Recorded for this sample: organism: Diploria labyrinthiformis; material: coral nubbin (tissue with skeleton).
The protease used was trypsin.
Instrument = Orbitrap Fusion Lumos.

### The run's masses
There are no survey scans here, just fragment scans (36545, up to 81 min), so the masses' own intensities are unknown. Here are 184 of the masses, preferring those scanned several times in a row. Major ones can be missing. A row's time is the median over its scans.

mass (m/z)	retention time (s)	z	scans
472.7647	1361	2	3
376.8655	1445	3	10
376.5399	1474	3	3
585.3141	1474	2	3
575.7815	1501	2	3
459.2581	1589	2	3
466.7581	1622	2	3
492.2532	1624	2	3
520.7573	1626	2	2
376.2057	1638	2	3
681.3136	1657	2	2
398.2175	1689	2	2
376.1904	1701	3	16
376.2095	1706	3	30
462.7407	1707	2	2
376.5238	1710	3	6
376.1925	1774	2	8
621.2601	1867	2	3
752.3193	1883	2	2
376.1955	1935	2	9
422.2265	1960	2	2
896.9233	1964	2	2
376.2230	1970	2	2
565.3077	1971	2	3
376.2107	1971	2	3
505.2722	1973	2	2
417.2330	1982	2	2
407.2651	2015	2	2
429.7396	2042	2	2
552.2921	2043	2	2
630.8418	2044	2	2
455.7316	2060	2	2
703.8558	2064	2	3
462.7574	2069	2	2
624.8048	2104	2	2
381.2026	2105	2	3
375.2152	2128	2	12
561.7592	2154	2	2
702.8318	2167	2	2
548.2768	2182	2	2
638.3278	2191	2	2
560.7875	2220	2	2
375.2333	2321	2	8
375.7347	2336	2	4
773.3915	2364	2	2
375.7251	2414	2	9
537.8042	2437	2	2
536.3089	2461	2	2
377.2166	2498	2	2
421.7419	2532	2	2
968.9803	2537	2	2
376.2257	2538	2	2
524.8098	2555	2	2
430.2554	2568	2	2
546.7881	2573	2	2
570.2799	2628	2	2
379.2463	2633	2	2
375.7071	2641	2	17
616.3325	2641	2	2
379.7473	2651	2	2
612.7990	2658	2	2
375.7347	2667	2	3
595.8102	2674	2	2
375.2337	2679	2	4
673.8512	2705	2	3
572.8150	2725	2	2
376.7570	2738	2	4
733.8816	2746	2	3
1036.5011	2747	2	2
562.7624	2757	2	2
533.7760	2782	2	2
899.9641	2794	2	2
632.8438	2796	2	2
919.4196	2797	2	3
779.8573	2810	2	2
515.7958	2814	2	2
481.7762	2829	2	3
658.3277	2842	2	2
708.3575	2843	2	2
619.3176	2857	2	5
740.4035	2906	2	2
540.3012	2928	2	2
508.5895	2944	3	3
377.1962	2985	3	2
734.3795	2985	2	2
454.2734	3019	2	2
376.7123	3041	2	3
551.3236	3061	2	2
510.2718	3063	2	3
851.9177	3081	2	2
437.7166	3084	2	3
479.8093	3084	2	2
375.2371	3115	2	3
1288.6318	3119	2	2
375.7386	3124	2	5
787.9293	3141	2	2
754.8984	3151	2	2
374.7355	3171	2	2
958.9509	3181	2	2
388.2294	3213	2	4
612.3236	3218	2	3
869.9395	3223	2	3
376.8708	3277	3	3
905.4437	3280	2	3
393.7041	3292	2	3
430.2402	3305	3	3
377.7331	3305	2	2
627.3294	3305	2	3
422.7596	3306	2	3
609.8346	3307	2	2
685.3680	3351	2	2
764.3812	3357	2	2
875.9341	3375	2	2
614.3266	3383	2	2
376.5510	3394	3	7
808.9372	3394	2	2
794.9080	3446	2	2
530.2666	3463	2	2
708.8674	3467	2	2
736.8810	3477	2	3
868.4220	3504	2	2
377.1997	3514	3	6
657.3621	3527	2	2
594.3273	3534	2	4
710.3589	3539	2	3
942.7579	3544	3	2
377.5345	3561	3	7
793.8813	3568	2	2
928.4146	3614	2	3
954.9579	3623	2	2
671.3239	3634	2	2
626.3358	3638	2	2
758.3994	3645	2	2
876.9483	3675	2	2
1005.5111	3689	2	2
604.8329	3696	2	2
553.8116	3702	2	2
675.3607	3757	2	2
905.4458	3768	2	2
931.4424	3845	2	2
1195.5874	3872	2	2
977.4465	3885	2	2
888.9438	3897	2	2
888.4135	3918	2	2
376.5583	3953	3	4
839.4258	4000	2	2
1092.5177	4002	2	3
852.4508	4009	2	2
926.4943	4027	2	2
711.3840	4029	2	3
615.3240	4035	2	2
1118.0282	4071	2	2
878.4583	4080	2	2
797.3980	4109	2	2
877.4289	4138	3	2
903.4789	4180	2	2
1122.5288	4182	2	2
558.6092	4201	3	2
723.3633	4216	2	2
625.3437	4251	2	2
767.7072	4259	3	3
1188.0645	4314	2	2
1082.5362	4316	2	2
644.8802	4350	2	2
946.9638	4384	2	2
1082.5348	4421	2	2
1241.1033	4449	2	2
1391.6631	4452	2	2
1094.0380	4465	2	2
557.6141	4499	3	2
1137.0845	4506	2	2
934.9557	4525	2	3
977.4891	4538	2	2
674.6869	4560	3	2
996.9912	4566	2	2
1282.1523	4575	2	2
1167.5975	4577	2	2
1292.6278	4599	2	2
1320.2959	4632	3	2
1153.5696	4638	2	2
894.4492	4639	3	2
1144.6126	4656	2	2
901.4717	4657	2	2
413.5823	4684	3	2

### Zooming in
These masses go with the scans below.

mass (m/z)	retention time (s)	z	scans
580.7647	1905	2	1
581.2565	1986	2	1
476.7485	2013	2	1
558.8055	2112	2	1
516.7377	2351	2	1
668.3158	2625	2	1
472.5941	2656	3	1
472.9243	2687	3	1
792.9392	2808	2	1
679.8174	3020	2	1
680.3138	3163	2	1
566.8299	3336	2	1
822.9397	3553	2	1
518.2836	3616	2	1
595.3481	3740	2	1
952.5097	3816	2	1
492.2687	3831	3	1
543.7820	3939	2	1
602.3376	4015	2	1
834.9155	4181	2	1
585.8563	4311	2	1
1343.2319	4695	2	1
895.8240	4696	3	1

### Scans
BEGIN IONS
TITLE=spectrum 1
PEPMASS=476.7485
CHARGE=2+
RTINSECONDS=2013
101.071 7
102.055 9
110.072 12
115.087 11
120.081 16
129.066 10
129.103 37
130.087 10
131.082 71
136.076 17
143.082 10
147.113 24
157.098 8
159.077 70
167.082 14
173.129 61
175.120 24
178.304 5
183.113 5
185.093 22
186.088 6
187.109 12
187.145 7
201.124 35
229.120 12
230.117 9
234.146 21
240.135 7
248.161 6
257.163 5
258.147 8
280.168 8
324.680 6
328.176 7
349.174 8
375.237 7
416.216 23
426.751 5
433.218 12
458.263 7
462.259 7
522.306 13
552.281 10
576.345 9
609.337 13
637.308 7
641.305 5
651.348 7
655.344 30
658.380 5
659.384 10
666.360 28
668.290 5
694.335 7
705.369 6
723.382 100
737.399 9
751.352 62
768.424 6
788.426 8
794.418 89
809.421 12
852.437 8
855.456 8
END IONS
Annotation: 175.12: y1 +R | 375.24: y3 +TV | 522.31: y4 +F | 609.34: y5 +S | 666.36: y6 +G | 723.38: y7 +G | 794.42: y8 +A | 159.08: b2 +SA | 230.12: b3 +A | 257.16: y2-NH3 | 324.68: y6-H2O^2 | 705.37: y7-H2O | 131.08: a2 | 101.07: int AG-CO | 115.09: int AA-CO | 129.07: int AG | 143.08: int AA | 173.13: int TV-CO | 183.11: int TV-H2O | 186.09: int AGG | 201.12: int TV | 120.08: imm. F
Interpretation: SAAGGSFTVR
Est. probability: 99%
Close rivals: none

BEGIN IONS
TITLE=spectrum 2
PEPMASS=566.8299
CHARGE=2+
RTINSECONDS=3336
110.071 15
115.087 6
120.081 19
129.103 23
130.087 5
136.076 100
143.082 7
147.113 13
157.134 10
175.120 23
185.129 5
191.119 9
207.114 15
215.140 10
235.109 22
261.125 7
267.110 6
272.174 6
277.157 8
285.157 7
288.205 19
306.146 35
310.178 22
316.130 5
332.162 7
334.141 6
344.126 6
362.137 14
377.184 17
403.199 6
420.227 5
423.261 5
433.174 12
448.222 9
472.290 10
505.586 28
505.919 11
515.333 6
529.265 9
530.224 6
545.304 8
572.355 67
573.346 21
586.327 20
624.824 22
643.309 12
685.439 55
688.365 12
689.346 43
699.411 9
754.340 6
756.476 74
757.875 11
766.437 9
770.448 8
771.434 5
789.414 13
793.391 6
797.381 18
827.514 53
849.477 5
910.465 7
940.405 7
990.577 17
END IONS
Annotation: 175.12: y1 +R | 288.21: y2 +L | 515.33: y4 +QV | 685.44: y6 +VA | 756.48: y7 +A | 827.51: y8 +A | 990.58: y9 +Y | 143.08: b2 +AA | 306.15: b3 +Y | 377.18: b4 +A | 448.22: b5 +A | 115.09: a2 | 420.23: a5 | 136.08: imm. Y
Interpretation: AAYAAVAQVLR
Est. probability: 99%
Close rivals: none

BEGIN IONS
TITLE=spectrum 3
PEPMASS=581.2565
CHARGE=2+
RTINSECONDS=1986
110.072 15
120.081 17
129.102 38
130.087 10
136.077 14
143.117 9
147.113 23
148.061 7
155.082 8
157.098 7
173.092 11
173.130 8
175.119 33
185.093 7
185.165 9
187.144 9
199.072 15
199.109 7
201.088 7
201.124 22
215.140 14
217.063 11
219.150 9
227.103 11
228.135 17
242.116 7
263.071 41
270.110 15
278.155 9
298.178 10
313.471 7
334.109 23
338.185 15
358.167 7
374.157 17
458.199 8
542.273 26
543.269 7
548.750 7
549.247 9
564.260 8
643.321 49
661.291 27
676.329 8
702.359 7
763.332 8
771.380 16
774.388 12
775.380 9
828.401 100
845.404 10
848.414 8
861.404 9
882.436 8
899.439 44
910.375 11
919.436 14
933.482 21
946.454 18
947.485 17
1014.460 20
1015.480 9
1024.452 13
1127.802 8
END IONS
Annotation: 175.12: y1 +R | 338.19: y2 +Y | 542.27: y4 +GF | 643.32: y5 +T | 771.38: y6 +Q | 828.40: y7 +G | 899.44: y8 +A | 1014.46: y9 +N[Deamidated] | 263.07: b2 +M[Oxidation]N[Deamidated] | 334.11: b3 +A | 199.07: b2-CH4SO | 270.11: b3-CH4SO | 120.08: imm. F | 136.08: imm. Y
Interpretation: M[Oxidation]N[Deamidated]AGQTGFYR
Est. probability: 99%
Close rivals: none

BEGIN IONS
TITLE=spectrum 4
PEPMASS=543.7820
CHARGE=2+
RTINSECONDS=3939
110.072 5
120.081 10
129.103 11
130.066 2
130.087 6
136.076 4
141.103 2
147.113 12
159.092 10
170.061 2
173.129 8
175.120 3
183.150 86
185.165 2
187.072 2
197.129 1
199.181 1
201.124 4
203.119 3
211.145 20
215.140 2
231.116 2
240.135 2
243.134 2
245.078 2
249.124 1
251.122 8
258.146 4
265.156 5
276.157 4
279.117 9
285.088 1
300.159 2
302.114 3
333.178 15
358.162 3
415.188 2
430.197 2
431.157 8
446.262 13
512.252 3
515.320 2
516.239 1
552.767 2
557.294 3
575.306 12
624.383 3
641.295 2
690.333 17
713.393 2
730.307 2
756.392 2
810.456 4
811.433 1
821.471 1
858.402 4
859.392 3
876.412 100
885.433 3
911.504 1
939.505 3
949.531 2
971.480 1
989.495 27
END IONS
Annotation: 147.11: y1 +K | 276.16: y2 +E | 333.18: y3 +G | 446.26: y4 +L | 575.31: y5 +E | 690.33: y6 +D | 876.41: y7 +W | 989.50: y8 +I | 211.15: b2 +PI | 512.25: b4 +WD | 641.30: b5 +E | 129.10: y1-H2O | 130.09: y1-NH3 | 258.15: y2-H2O | 557.29: y5-H2O | 858.40: y7-H2O | 859.39: y7-NH3 | 430.20: y7-NH3^2 | 971.48: y8-H2O | 183.15: a2 | 187.07: int GE | 215.14: int EL-CO | 243.13: int EL | 245.08: int DE | 300.16: int ELG | 302.11: int WD | 358.16: int DEL | 431.16: int WDE | 159.09: imm. W
Interpretation: PIWDELGEK
Est. probability: 99%
Close rivals: none

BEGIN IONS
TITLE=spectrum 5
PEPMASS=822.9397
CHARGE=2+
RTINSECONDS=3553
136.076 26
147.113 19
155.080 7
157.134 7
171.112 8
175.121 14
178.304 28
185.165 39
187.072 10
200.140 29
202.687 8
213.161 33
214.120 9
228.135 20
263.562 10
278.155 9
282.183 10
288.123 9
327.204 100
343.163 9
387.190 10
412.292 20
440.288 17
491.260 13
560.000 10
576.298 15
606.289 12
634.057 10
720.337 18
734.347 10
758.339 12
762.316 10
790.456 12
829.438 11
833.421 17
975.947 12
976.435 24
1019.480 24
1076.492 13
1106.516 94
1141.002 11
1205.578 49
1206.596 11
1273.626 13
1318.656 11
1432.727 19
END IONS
Annotation: 147.11: y1 +K | 278.16: y2 +M | 491.26: y5 +AAA | 606.29: y6 +N[Deamidated] | 720.34: y7 +N | 833.42: y8 +L | 1019.48: y10 +GE | 1106.52: y11 +S | 1205.58: y12 +V | 1318.66: y13 +I | 1432.73: y14 +N | 213.16: b2 +IV | 327.20: b3 +N | 440.29: b4 +I | 185.17: a2 | 412.29: a4 | 187.07: int GE | 200.14: int NI-CO | 214.12: int VN | 228.14: int NI | 343.16: int LNN[Deamidated] | 387.19: int SGEL
Interpretation: IVNIVSGELNN[Deamidated]AAAMK
Est. probability: 95%
Close rivals: none

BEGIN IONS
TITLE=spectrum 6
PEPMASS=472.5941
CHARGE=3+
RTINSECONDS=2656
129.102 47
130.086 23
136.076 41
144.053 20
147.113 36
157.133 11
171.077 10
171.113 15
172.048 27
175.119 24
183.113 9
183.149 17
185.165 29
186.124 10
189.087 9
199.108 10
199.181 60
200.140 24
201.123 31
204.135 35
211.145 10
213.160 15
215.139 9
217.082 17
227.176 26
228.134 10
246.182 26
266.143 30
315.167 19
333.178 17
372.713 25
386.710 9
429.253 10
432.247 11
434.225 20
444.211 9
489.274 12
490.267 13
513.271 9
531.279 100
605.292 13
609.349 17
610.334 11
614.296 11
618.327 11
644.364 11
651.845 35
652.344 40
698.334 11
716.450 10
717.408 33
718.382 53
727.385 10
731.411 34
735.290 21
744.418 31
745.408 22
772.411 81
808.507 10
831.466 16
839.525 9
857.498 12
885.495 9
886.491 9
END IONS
Annotation: 147.11: y1 +K | 204.14: y2 +G | 333.18: y3 +E | 434.23: y4 +T | 531.28: y5 +P | 266.14: y5^2 | 644.36: y6 +L | 651.85: y12^2 | 171.11: b2 +LG | 609.35: b6 | 772.41: b7 +Y | 386.71: b7^2 | 885.50: b8 +L | 129.10: y1-H2O | 130.09: y1-NH3 | 186.12: y2-H2O | 315.17: y3-H2O | 513.27: y5-H2O | 744.42: a7 | 857.50: a8 | 136.08: imm. Y | 652.34: y12^2 13C
Interpretation: LGNRPAYLPTEGK
Est. probability: 99%
Close rivals: none

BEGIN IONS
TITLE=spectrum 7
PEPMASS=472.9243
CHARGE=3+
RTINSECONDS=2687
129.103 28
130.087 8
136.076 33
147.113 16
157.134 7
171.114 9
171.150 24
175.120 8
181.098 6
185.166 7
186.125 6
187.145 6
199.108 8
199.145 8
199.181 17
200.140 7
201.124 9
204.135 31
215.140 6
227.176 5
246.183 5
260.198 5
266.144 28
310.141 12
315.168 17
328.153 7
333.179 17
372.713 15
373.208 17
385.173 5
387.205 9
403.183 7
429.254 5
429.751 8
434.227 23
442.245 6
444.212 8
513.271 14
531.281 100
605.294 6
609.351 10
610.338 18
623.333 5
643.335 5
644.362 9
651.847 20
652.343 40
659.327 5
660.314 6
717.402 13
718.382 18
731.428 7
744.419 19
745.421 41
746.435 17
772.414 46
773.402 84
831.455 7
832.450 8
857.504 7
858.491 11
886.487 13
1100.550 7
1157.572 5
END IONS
Compared with scan 6, the neutral mass is about 0.99 Da heavier. Shared peaks include that scan's b2, y1, y2, y3, y4, y5, y5^2 and y6. Moved by the same mass, divided by the ion's charge: that scan's b6 to 610.34, b7 to 773.40, b7^2 to 387.21, b8 to 886.49, y12^2 to 652.34.
Annotation: 147.11: y1 +K | 204.14: y2 +G | 333.18: y3 +E | 434.23: y4 +T | 531.28: y5 +P | 266.14: y5^2 | 644.36: y6 +L | 652.34: y12^2 | 171.11: b2 +LG | 442.25: b4 +N[Deamidated]R | 610.34: b6 +PA | 773.40: b7 +Y | 387.21: b7^2 | 886.49: b8 +L | 129.10: y1-H2O | 130.09: y1-NH3 | 186.13: y2-H2O | 315.17: y3-H2O | 513.27: y5-H2O | 643.34: y12-H2O^2 | 858.49: a8 | 181.10: int PT-H2O | 199.11: int PT | 310.14: int PTE-H2O | 328.15: int PTE | 385.17: int PTEG | 136.08: imm. Y
Interpretation: LGN[Deamidated]RPAYLPTEGK
Est. probability: 95%
Close rivals: none

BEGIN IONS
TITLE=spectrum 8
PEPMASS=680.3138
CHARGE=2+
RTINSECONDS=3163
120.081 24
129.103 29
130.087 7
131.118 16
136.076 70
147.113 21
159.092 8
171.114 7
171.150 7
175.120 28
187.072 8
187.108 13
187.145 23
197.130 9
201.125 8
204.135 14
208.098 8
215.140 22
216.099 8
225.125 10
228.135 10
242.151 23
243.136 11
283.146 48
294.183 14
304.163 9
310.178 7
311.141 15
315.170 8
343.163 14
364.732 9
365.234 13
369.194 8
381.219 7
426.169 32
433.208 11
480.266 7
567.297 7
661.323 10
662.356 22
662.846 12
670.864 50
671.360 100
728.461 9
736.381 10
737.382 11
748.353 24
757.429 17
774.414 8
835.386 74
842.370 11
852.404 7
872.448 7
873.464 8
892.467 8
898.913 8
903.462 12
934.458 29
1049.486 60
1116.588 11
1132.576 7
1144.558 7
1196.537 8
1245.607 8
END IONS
Annotation: 175.12: y1 +R | 304.16: y2 +E | 433.21: y3 +E | 661.32: y5 +LN[Deamidated] | 748.35: y6 +S | 835.39: y7 +S | 934.46: y8 +V | 1049.49: y9 +D | 311.14: b2 +YF | 426.17: b3 +D | 283.15: a2 | 120.08: imm. F | 136.08: imm. Y
Interpretation: YFDVSSLN[Deamidated]EER
Est. probability: 95%
Close rivals: none

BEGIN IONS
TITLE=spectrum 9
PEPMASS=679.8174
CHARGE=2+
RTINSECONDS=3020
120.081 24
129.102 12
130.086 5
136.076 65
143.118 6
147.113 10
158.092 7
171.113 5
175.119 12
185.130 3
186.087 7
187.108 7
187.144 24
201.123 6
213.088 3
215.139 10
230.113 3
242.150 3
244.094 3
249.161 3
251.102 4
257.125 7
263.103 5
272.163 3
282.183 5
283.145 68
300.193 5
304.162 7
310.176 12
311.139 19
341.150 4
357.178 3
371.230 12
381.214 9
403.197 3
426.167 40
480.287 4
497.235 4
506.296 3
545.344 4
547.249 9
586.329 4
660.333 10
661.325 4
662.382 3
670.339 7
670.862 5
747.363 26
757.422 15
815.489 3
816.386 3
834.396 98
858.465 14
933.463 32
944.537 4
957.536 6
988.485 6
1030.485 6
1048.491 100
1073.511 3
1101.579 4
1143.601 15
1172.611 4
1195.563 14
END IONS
Compared with scan 8, this peptide measures about 0.99 Da lighter. The peaks in common include that scan's b2, b3, y1 and y2. Shifted by that mass: scan 8's y5 to 660.33, y6 to 747.36, y7 to 834.40, y8 to 933.46, y9 to 1048.49.
Annotation: 175.12: y1 +R | 304.16: y2 +E | 547.25: y4 +NE | 660.33: y5 +L | 747.36: y6 +S | 834.40: y7 +S | 933.46: y8 +V | 1048.49: y9 +D | 1195.56: y10 +F | 311.14: b2 +YF | 426.17: b3 +D | 158.09: y1-NH3 | 816.39: y7-H2O | 1030.49: y9-H2O | 283.15: a2 | 187.11: int VS | 201.12: int SL | 244.09: int NE | 263.10: int FD | 357.18: int LNE | 120.08: imm. F | 136.08: imm. Y
Interpretation: YFDVSSLNEER
Est. probability: 99%
Close rivals: none

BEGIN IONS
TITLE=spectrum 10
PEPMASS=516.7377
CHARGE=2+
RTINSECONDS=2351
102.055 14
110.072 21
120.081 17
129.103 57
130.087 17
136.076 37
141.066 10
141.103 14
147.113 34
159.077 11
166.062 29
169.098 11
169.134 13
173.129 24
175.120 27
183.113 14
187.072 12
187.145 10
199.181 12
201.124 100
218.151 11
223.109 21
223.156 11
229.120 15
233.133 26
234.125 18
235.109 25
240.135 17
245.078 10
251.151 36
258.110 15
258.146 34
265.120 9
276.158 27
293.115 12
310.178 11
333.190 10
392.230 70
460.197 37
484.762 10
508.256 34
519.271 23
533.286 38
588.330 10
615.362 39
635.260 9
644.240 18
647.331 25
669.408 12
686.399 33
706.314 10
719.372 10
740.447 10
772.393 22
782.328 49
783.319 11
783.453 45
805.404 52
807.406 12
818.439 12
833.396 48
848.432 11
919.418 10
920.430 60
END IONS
Annotation: 147.11: y1 +K | 276.16: y2 +E | 635.26: y5 +DED | 782.33: y6 +F | 460.20: y7^2 +H | 251.15: b2 +IH | 129.10: y1-H2O | 130.09: y1-NH3 | 258.15: y2-H2O | 223.16: a2 | 102.06: imm. E | 110.07: imm. H | 120.08: imm. F
Interpretation: IHFDEDEK
Est. probability: 98%
Close rivals: none

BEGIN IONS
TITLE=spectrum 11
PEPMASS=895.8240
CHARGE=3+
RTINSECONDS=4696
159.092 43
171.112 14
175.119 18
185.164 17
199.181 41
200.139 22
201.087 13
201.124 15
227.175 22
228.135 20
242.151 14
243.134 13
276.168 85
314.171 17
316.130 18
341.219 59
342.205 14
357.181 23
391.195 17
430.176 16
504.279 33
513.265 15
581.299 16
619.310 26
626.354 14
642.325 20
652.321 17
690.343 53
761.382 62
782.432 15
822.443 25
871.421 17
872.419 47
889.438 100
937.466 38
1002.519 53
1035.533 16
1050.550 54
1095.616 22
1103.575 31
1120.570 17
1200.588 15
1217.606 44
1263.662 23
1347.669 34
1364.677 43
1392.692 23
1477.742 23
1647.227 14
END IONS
Annotation: 175.12: y1 +R | 276.17: y2 +T | 391.20: y3 +D | 504.28: y4 +I | 619.31: y5 +D | 690.34: y6 +A | 761.38: y7 +A | 889.44: y8 +Q | 1002.52: y9 +I | 1103.58: y10 +T | 1217.61: y11 +N | 1364.68: y12 +F | 227.18: b2 +LI | 341.22: b3 +N | 1095.62: b11 | 871.42: y8-H2O | 872.42: y8-NH3 | 1200.59: y11-NH3 | 1347.67: y12-NH3 | 199.18: a2 | 171.11: int VA | 200.14: int IN-CO | 201.09: int AE | 228.14: int IN | 242.15: int IQ | 243.13: int IE | 314.17: int AEL
Interpretation: LINIEGVGVAELLFNTIQAADIDTR
Est. probability: 99%
Close rivals: none

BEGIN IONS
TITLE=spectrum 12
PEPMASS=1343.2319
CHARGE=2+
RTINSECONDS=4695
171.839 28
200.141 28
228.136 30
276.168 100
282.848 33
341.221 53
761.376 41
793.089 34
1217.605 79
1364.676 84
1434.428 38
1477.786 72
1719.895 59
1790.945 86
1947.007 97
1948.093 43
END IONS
Same neutral mass as scan 11, at another charge and at about the same time. The peaks in common include that scan's b3, y2, y7, y11 and y12.
Annotation: 276.17: y2 +TR | 761.38: y7 | 1217.61: y11 | 1364.68: y12 +F | 1477.79: y13 +L | 1719.90: y15 +EL | 1790.95: y16 +A | 1947.01: y18 +GV | 341.22: b3 +LIN | 200.14: int IN-CO | 228.14: int IN
Interpretation: LINIEGVGVAELLFNTIQAADIDTR
Est. probability: 90%
Close rivals: none

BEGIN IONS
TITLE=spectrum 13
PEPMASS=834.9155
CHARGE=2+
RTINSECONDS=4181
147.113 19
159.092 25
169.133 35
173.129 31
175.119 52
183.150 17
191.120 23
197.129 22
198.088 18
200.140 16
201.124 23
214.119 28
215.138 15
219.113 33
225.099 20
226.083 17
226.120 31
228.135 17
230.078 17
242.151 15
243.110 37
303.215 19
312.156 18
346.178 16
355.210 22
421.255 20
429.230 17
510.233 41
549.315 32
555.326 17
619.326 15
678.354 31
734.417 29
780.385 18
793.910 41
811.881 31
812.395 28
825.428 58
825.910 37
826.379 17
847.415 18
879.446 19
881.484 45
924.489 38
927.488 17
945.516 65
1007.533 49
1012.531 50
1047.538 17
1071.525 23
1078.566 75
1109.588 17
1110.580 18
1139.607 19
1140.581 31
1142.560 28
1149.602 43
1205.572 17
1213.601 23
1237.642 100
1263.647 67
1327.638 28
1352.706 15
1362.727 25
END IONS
Annotation: 175.12: y1 +R | 549.32: y4 +FLN | 678.35: y5 +E | 825.43: y6 +F | 924.49: y7 +V | 1071.53: y8 +M[Oxidation] | 1142.56: y9 +A | 1213.60: y10 +A | 1327.64: y11 +N | 243.11: b2 +QN | 1007.53: y8-CH4SO | 1078.57: y9-CH4SO | 1149.60: y10-CH4SO | 1263.65: y11-CH4SO | 225.10: b2-H2O | 226.08: b2-NH3 | 510.23: b5-NH3 | 826.38: b8-H2O | 825.91: parent-H2O^2
Interpretation: QNVNAAM[Oxidation]VFEFLNR
Est. probability: 99%
Close rivals: none

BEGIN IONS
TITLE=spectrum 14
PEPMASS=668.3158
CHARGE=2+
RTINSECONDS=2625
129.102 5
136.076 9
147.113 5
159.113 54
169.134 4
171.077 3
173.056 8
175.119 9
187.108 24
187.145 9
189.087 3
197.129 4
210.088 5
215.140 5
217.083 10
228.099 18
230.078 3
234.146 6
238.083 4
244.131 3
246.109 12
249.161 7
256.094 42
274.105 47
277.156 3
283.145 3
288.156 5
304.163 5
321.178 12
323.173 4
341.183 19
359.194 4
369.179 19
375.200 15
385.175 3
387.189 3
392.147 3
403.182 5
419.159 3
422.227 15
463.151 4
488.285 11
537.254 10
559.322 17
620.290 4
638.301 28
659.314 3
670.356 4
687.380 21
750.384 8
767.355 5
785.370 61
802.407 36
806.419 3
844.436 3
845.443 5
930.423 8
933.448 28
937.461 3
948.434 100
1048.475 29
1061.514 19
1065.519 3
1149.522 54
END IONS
Annotation: 147.11: y1 +K | 422.23: y4 +SST | 537.25: y5 +D | 638.30: y6 +T | 785.37: y7 +F | 948.43: y8 +Y | 1061.51: y9 +I | 173.06: b2 +DG | 274.11: b3 +T | 387.19: b4 +I | 129.10: y1-H2O | 620.29: y6-H2O | 767.36: y7-H2O | 930.42: y8-H2O | 256.09: b3-H2O | 369.18: b4-H2O | 246.11: a3 | 359.19: a4 | 171.08: int ST-H2O | 187.15: int TI-CO | 189.09: int ST | 197.13: int TI-H2O | 215.14: int TI | 217.08: int TD | 249.16: int IY-CO | 277.16: int IY | 136.08: imm. Y
Interpretation: DGTIYFTDSSTK via the M+1 peak
Est. probability: 99%
Close rivals: none

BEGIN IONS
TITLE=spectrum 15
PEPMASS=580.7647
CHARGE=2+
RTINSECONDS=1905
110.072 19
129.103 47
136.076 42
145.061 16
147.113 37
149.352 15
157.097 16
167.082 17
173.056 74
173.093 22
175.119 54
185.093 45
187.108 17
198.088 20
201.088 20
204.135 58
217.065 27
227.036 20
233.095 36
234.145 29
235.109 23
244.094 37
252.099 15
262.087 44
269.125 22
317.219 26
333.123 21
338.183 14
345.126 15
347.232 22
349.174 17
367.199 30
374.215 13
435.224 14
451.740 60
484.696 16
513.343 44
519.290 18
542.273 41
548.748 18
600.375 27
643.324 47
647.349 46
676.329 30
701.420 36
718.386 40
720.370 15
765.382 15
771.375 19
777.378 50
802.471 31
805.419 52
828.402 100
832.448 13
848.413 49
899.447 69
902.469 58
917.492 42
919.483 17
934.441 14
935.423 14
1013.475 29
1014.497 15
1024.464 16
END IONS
Against scan 3, this peptide measures about 0.98 Da lighter. Shared peaks include scan 3's y1, y2, y4, y5, y6, y7 and y8. Shifted by that mass: that scan's b2 to 262.09, b3 to 333.12, y9 to 1013.48.
Annotation: 175.12: y1 +R | 338.18: y2 +Y | 542.27: y4 +GF | 643.32: y5 +T | 771.38: y6 +Q | 828.40: y7 +G | 899.45: y8 +A | 1013.48: y9 +N | 262.09: b2 +M[Oxidation]N | 333.12: b3 +A | 198.09: b2-CH4SO | 269.13: b3-CH4SO | 136.08: imm. Y
Interpretation: M[Oxidation]NAGQTGFYR
Est. probability: 99%
Close rivals: none

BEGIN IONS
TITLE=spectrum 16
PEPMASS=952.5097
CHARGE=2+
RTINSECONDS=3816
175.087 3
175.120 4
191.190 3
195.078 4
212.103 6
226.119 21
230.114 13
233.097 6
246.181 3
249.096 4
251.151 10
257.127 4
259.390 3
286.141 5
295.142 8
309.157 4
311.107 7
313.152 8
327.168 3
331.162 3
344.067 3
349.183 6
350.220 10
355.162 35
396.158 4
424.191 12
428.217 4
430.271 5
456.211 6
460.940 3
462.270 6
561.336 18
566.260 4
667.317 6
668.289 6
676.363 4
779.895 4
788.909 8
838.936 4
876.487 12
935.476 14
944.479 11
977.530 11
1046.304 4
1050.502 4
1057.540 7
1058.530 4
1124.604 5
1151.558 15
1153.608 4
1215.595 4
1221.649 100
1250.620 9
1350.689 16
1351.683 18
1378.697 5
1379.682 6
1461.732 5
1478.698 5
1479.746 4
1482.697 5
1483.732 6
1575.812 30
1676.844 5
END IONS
Annotation: nothing assigned
Interpretation: no peptide assigned

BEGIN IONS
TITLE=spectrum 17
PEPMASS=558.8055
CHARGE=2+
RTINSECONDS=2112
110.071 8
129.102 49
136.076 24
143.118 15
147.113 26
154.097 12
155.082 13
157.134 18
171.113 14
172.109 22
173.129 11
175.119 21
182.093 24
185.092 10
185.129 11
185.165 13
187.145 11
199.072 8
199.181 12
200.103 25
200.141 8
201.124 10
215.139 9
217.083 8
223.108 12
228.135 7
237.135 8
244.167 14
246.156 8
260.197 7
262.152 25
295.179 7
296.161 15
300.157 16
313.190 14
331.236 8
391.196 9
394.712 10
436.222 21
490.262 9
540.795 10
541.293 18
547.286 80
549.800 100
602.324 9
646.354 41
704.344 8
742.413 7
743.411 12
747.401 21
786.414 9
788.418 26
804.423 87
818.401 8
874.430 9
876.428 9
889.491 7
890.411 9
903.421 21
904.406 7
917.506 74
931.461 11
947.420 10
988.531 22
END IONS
Annotation: 175.12: y1 +R | 262.15: y2 +S | 391.20: y3 +E | 490.26: y4 +V | 547.29: y5 +G | 646.35: y6 +V | 747.40: y7 +T | 804.42: y8 +G | 917.51: y9 +L | 200.10: b2 +QA | 313.19: b3 +L | 786.41: y8-H2O | 182.09: b2-H2O | 295.18: b3-H2O | 296.16: b3-NH3 | 172.11: a2 | 549.80: parent-H2O^2 | 143.12: int LG-CO | 157.13: int AL-CO | 171.11: int LG | 173.13: int TV-CO | 185.13: int AL | 199.07: int ES-H2O | 201.12: int TV | 217.08: int ES
Interpretation: QALGTVGVESR
Est. probability: 99%
Close rivals: none

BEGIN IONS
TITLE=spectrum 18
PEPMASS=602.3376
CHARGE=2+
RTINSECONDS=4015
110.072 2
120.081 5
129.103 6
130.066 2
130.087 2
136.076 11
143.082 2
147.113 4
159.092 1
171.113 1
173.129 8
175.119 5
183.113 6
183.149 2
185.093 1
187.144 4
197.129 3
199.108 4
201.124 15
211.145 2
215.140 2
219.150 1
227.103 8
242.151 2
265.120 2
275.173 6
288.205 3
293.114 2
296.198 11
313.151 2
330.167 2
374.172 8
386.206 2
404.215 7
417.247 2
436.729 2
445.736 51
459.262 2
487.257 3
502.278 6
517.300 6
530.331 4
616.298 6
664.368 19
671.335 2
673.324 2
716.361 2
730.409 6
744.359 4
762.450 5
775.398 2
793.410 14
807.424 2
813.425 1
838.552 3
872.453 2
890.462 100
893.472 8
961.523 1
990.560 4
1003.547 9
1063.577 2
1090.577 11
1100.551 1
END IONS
Annotation: 147.11: y1 +K | 275.17: y3 +GA | 404.22: y4 +E | 517.30: y5 +I | 664.37: y6 +F | 793.41: y7 +E | 890.46: y8 +P | 445.74: y8^2 | 1003.55: y9 +L | 502.28: y9^2 | 1090.58: y10 +S | 201.12: b2 +LS | 129.10: y1-H2O | 130.09: y1-NH3 | 386.21: y4-H2O | 775.40: y7-H2O | 872.45: y8-H2O | 436.73: y8-H2O^2 | 183.11: b2-H2O | 296.20: b3-H2O | 173.13: a2 | 183.15: int LP-CO | 199.11: int PE-CO | 211.15: int LP | 227.10: int PE | 374.17: int PEF | 487.26: int LPEF | 616.30: int PEFIE | 673.32: int PEFIEG | 120.08: imm. F
Interpretation: LSLPEFIEGAK
Est. probability: 99%
Close rivals: none

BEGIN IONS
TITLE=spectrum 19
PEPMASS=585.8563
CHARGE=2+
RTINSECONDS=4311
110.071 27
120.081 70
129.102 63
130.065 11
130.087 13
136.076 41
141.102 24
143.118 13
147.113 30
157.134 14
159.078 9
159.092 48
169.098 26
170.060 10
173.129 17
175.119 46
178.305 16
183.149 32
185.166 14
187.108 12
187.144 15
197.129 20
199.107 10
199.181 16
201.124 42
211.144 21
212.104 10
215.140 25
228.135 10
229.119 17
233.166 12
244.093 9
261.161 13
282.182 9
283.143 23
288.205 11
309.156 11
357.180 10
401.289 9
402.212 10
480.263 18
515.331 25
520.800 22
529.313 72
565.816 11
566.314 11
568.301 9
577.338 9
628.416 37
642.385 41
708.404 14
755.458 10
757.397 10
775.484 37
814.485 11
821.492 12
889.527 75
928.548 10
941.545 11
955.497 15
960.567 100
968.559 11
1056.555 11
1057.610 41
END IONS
Annotation: 175.12: y1 +R | 288.21: y2 +L | 401.29: y3 +L | 515.33: y4 +N | 628.42: y5 +I | 775.48: y6 +F | 889.53: y7 +N | 960.57: y8 +A | 1057.61: y9 +P | 529.31: y9^2 | 211.14: b2 +LP | 282.18: b3 +A | 520.80: y9-NH3^2 | 183.15: a2 | 577.34: parent-NH3^2 | 141.10: int PA-CO | 169.10: int PA | 228.14: int IN | 233.17: int FI-CO | 261.16: int FI | 283.14: int PAN | 120.08: imm. F
Interpretation: LPANFINLLR
Est. probability: 99%
Close rivals: none

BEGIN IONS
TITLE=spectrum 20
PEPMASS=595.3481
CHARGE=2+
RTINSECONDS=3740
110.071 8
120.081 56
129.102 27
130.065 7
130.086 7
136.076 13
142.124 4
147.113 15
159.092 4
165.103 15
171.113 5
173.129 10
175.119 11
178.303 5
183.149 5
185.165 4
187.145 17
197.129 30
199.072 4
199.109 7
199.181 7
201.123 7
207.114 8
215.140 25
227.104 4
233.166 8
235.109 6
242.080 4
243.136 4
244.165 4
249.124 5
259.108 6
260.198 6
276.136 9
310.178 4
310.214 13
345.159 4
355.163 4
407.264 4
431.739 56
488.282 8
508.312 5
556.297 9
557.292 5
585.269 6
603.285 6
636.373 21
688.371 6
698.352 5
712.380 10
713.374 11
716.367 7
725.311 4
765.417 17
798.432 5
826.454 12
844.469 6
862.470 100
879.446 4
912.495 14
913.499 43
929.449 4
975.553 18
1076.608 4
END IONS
Annotation: 147.11: y1 +K | 260.20: y2 +I | 407.26: y3 +F | 508.31: y4 +T | 636.37: y6 +GA | 765.42: y7 +E | 862.47: y8 +P | 431.74: y8^2 | 975.55: y9 +L | 488.28: y9^2 | 1076.61: y10 +T | 215.14: b2 +LT | 129.10: y1-H2O | 130.09: y1-NH3 | 310.18: y6-NH3^2 | 844.47: y8-H2O | 197.13: b2-H2O | 310.21: b3-H2O | 912.50: b9-H2O | 187.15: a2 | 199.11: int PE-CO | 227.10: int PE | 249.12: int TF | 355.16: int PEGA | 120.08: imm. F
Interpretation: LTLPEGATFIK
Est. probability: 99%
Close rivals: none

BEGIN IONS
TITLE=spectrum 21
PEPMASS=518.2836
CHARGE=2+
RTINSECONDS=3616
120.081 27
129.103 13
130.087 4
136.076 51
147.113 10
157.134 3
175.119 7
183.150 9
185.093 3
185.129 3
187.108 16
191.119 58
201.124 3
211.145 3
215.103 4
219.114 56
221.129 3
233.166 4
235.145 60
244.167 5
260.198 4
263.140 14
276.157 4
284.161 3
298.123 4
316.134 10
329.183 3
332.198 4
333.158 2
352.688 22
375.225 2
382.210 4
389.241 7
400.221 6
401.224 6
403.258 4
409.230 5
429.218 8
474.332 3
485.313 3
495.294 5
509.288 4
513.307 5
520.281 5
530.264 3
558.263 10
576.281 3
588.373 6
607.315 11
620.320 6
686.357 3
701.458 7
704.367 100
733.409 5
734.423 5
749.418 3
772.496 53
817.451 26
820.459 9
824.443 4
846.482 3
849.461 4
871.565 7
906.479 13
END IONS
Annotation: 147.11: y1 +K | 276.16: y2 +E | 389.24: y3 +I | 520.28: y4 +M | 607.32: y5 +S | 704.37: y6 +P | 352.69: y6^2 | 817.45: y7 +L | 409.23: y7^2 | 219.11: b2 +AF | 332.20: b3 +L | 129.10: y1-H2O | 130.09: y1-NH3 | 686.36: y6-H2O | 400.22: y7-H2O^2 | 191.12: a2 | 183.15: int LP-CO | 185.09: int PS | 211.15: int LP | 298.12: int PSM-H2O | 316.13: int PSM | 429.22: int LPSM | 558.26: int PSMIE | 120.08: imm. F
Interpretation: AFLPSMIEK
Est. probability: 99%
Close rivals: none

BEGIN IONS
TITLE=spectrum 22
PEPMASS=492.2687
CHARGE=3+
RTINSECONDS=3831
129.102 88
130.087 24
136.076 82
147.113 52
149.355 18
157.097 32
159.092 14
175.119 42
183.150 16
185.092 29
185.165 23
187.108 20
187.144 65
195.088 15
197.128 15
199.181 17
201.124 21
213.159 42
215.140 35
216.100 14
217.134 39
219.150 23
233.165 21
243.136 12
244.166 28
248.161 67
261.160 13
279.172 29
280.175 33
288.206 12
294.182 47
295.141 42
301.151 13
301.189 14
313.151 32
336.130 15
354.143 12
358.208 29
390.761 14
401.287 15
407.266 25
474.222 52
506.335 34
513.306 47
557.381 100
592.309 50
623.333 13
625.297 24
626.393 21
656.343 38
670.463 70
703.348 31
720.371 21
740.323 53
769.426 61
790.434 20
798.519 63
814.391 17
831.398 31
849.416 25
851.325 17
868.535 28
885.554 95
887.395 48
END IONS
Annotation: 147.11: y1 +K | 244.17: y2 +P | 301.19: y3 +G | 358.21: y4 +G | 592.31: y6 +SF | 720.37: y7 +Q | 849.42: y8 +E | 301.15: b3 +GKN[Deamidated] | 513.31: b5 +VI | 626.39: b6 +I | 129.10: y1-H2O | 130.09: y1-NH3 | 703.35: y7-NH3 | 831.40: y8-H2O | 656.34: b13-NH3^2
Interpretation: GKN[Deamidated]VIIEQSFGGPK
Est. probability: 90%
Close rivals: none

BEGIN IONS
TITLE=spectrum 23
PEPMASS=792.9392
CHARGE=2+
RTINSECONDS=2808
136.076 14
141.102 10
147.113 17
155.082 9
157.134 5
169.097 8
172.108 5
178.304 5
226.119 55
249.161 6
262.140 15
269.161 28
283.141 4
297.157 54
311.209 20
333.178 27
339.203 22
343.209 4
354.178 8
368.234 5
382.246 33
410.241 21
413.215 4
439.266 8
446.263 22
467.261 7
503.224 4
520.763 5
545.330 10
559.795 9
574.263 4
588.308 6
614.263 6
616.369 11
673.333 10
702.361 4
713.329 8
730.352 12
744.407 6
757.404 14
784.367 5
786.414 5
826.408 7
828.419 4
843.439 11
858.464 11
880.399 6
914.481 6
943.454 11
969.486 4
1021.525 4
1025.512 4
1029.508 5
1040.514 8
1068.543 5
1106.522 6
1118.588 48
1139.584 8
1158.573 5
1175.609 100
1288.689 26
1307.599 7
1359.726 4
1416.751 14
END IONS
Annotation: 147.11: y1 +K | 262.14: y2 +D | 333.18: y3 +A | 446.26: y4 +I | 545.33: y5 +V | 616.37: y6 +A | 858.46: y8 +NQ | 1021.53: y9 +Y | 1118.59: y10 +P | 559.80: y10^2 | 1175.61: y11 +G | 588.31: y11^2 | 1288.69: y12 +I | 1359.73: y13 +A | 744.41: y14^2 +K | 1158.57: y11-NH3 | 339.20: int AIGP | 413.22: int NQAV | 503.22: int PYNQ | 574.26: int PYNQA | 673.33: int PYNQAV | 136.08: imm. Y
Interpretation: PKAIGPYNQAVIADK
Est. probability: 99%
Close rivals: none

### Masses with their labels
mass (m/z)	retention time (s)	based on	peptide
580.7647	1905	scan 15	M[Oxidation]NAGQTGFYR
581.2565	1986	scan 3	M[Oxidation]N[Deamidated]AGQTGFYR
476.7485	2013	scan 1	SAAGGSFTVR
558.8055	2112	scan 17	QALGTVGVESR
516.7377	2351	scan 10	IHFDEDEK
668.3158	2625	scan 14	DGTIYFTDSSTK via the M+1 peak
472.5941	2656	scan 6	LGNRPAYLPTEGK
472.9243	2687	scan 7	LGN[Deamidated]RPAYLPTEGK
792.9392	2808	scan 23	PKAIGPYNQAVIADK
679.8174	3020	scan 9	YFDVSSLNEER
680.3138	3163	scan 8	YFDVSSLN[Deamidated]EER
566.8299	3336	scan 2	AAYAAVAQVLR
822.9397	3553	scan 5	IVNIVSGELNN[Deamidated]AAAMK
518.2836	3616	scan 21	AFLPSMIEK
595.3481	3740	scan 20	LTLPEGATFIK
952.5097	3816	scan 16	not assigned
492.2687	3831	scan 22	GKN[Deamidated]VIIEQSFGGPK
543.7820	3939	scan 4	PIWDELGEK
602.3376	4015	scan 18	LSLPEFIEGAK
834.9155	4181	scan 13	QNVNAAM[Oxidation]VFEFLNR
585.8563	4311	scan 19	LPANFINLLR
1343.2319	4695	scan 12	LINIEGVGVAELLFNTIQAADIDTR
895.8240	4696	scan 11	LINIEGVGVAELLFNTIQAADIDTR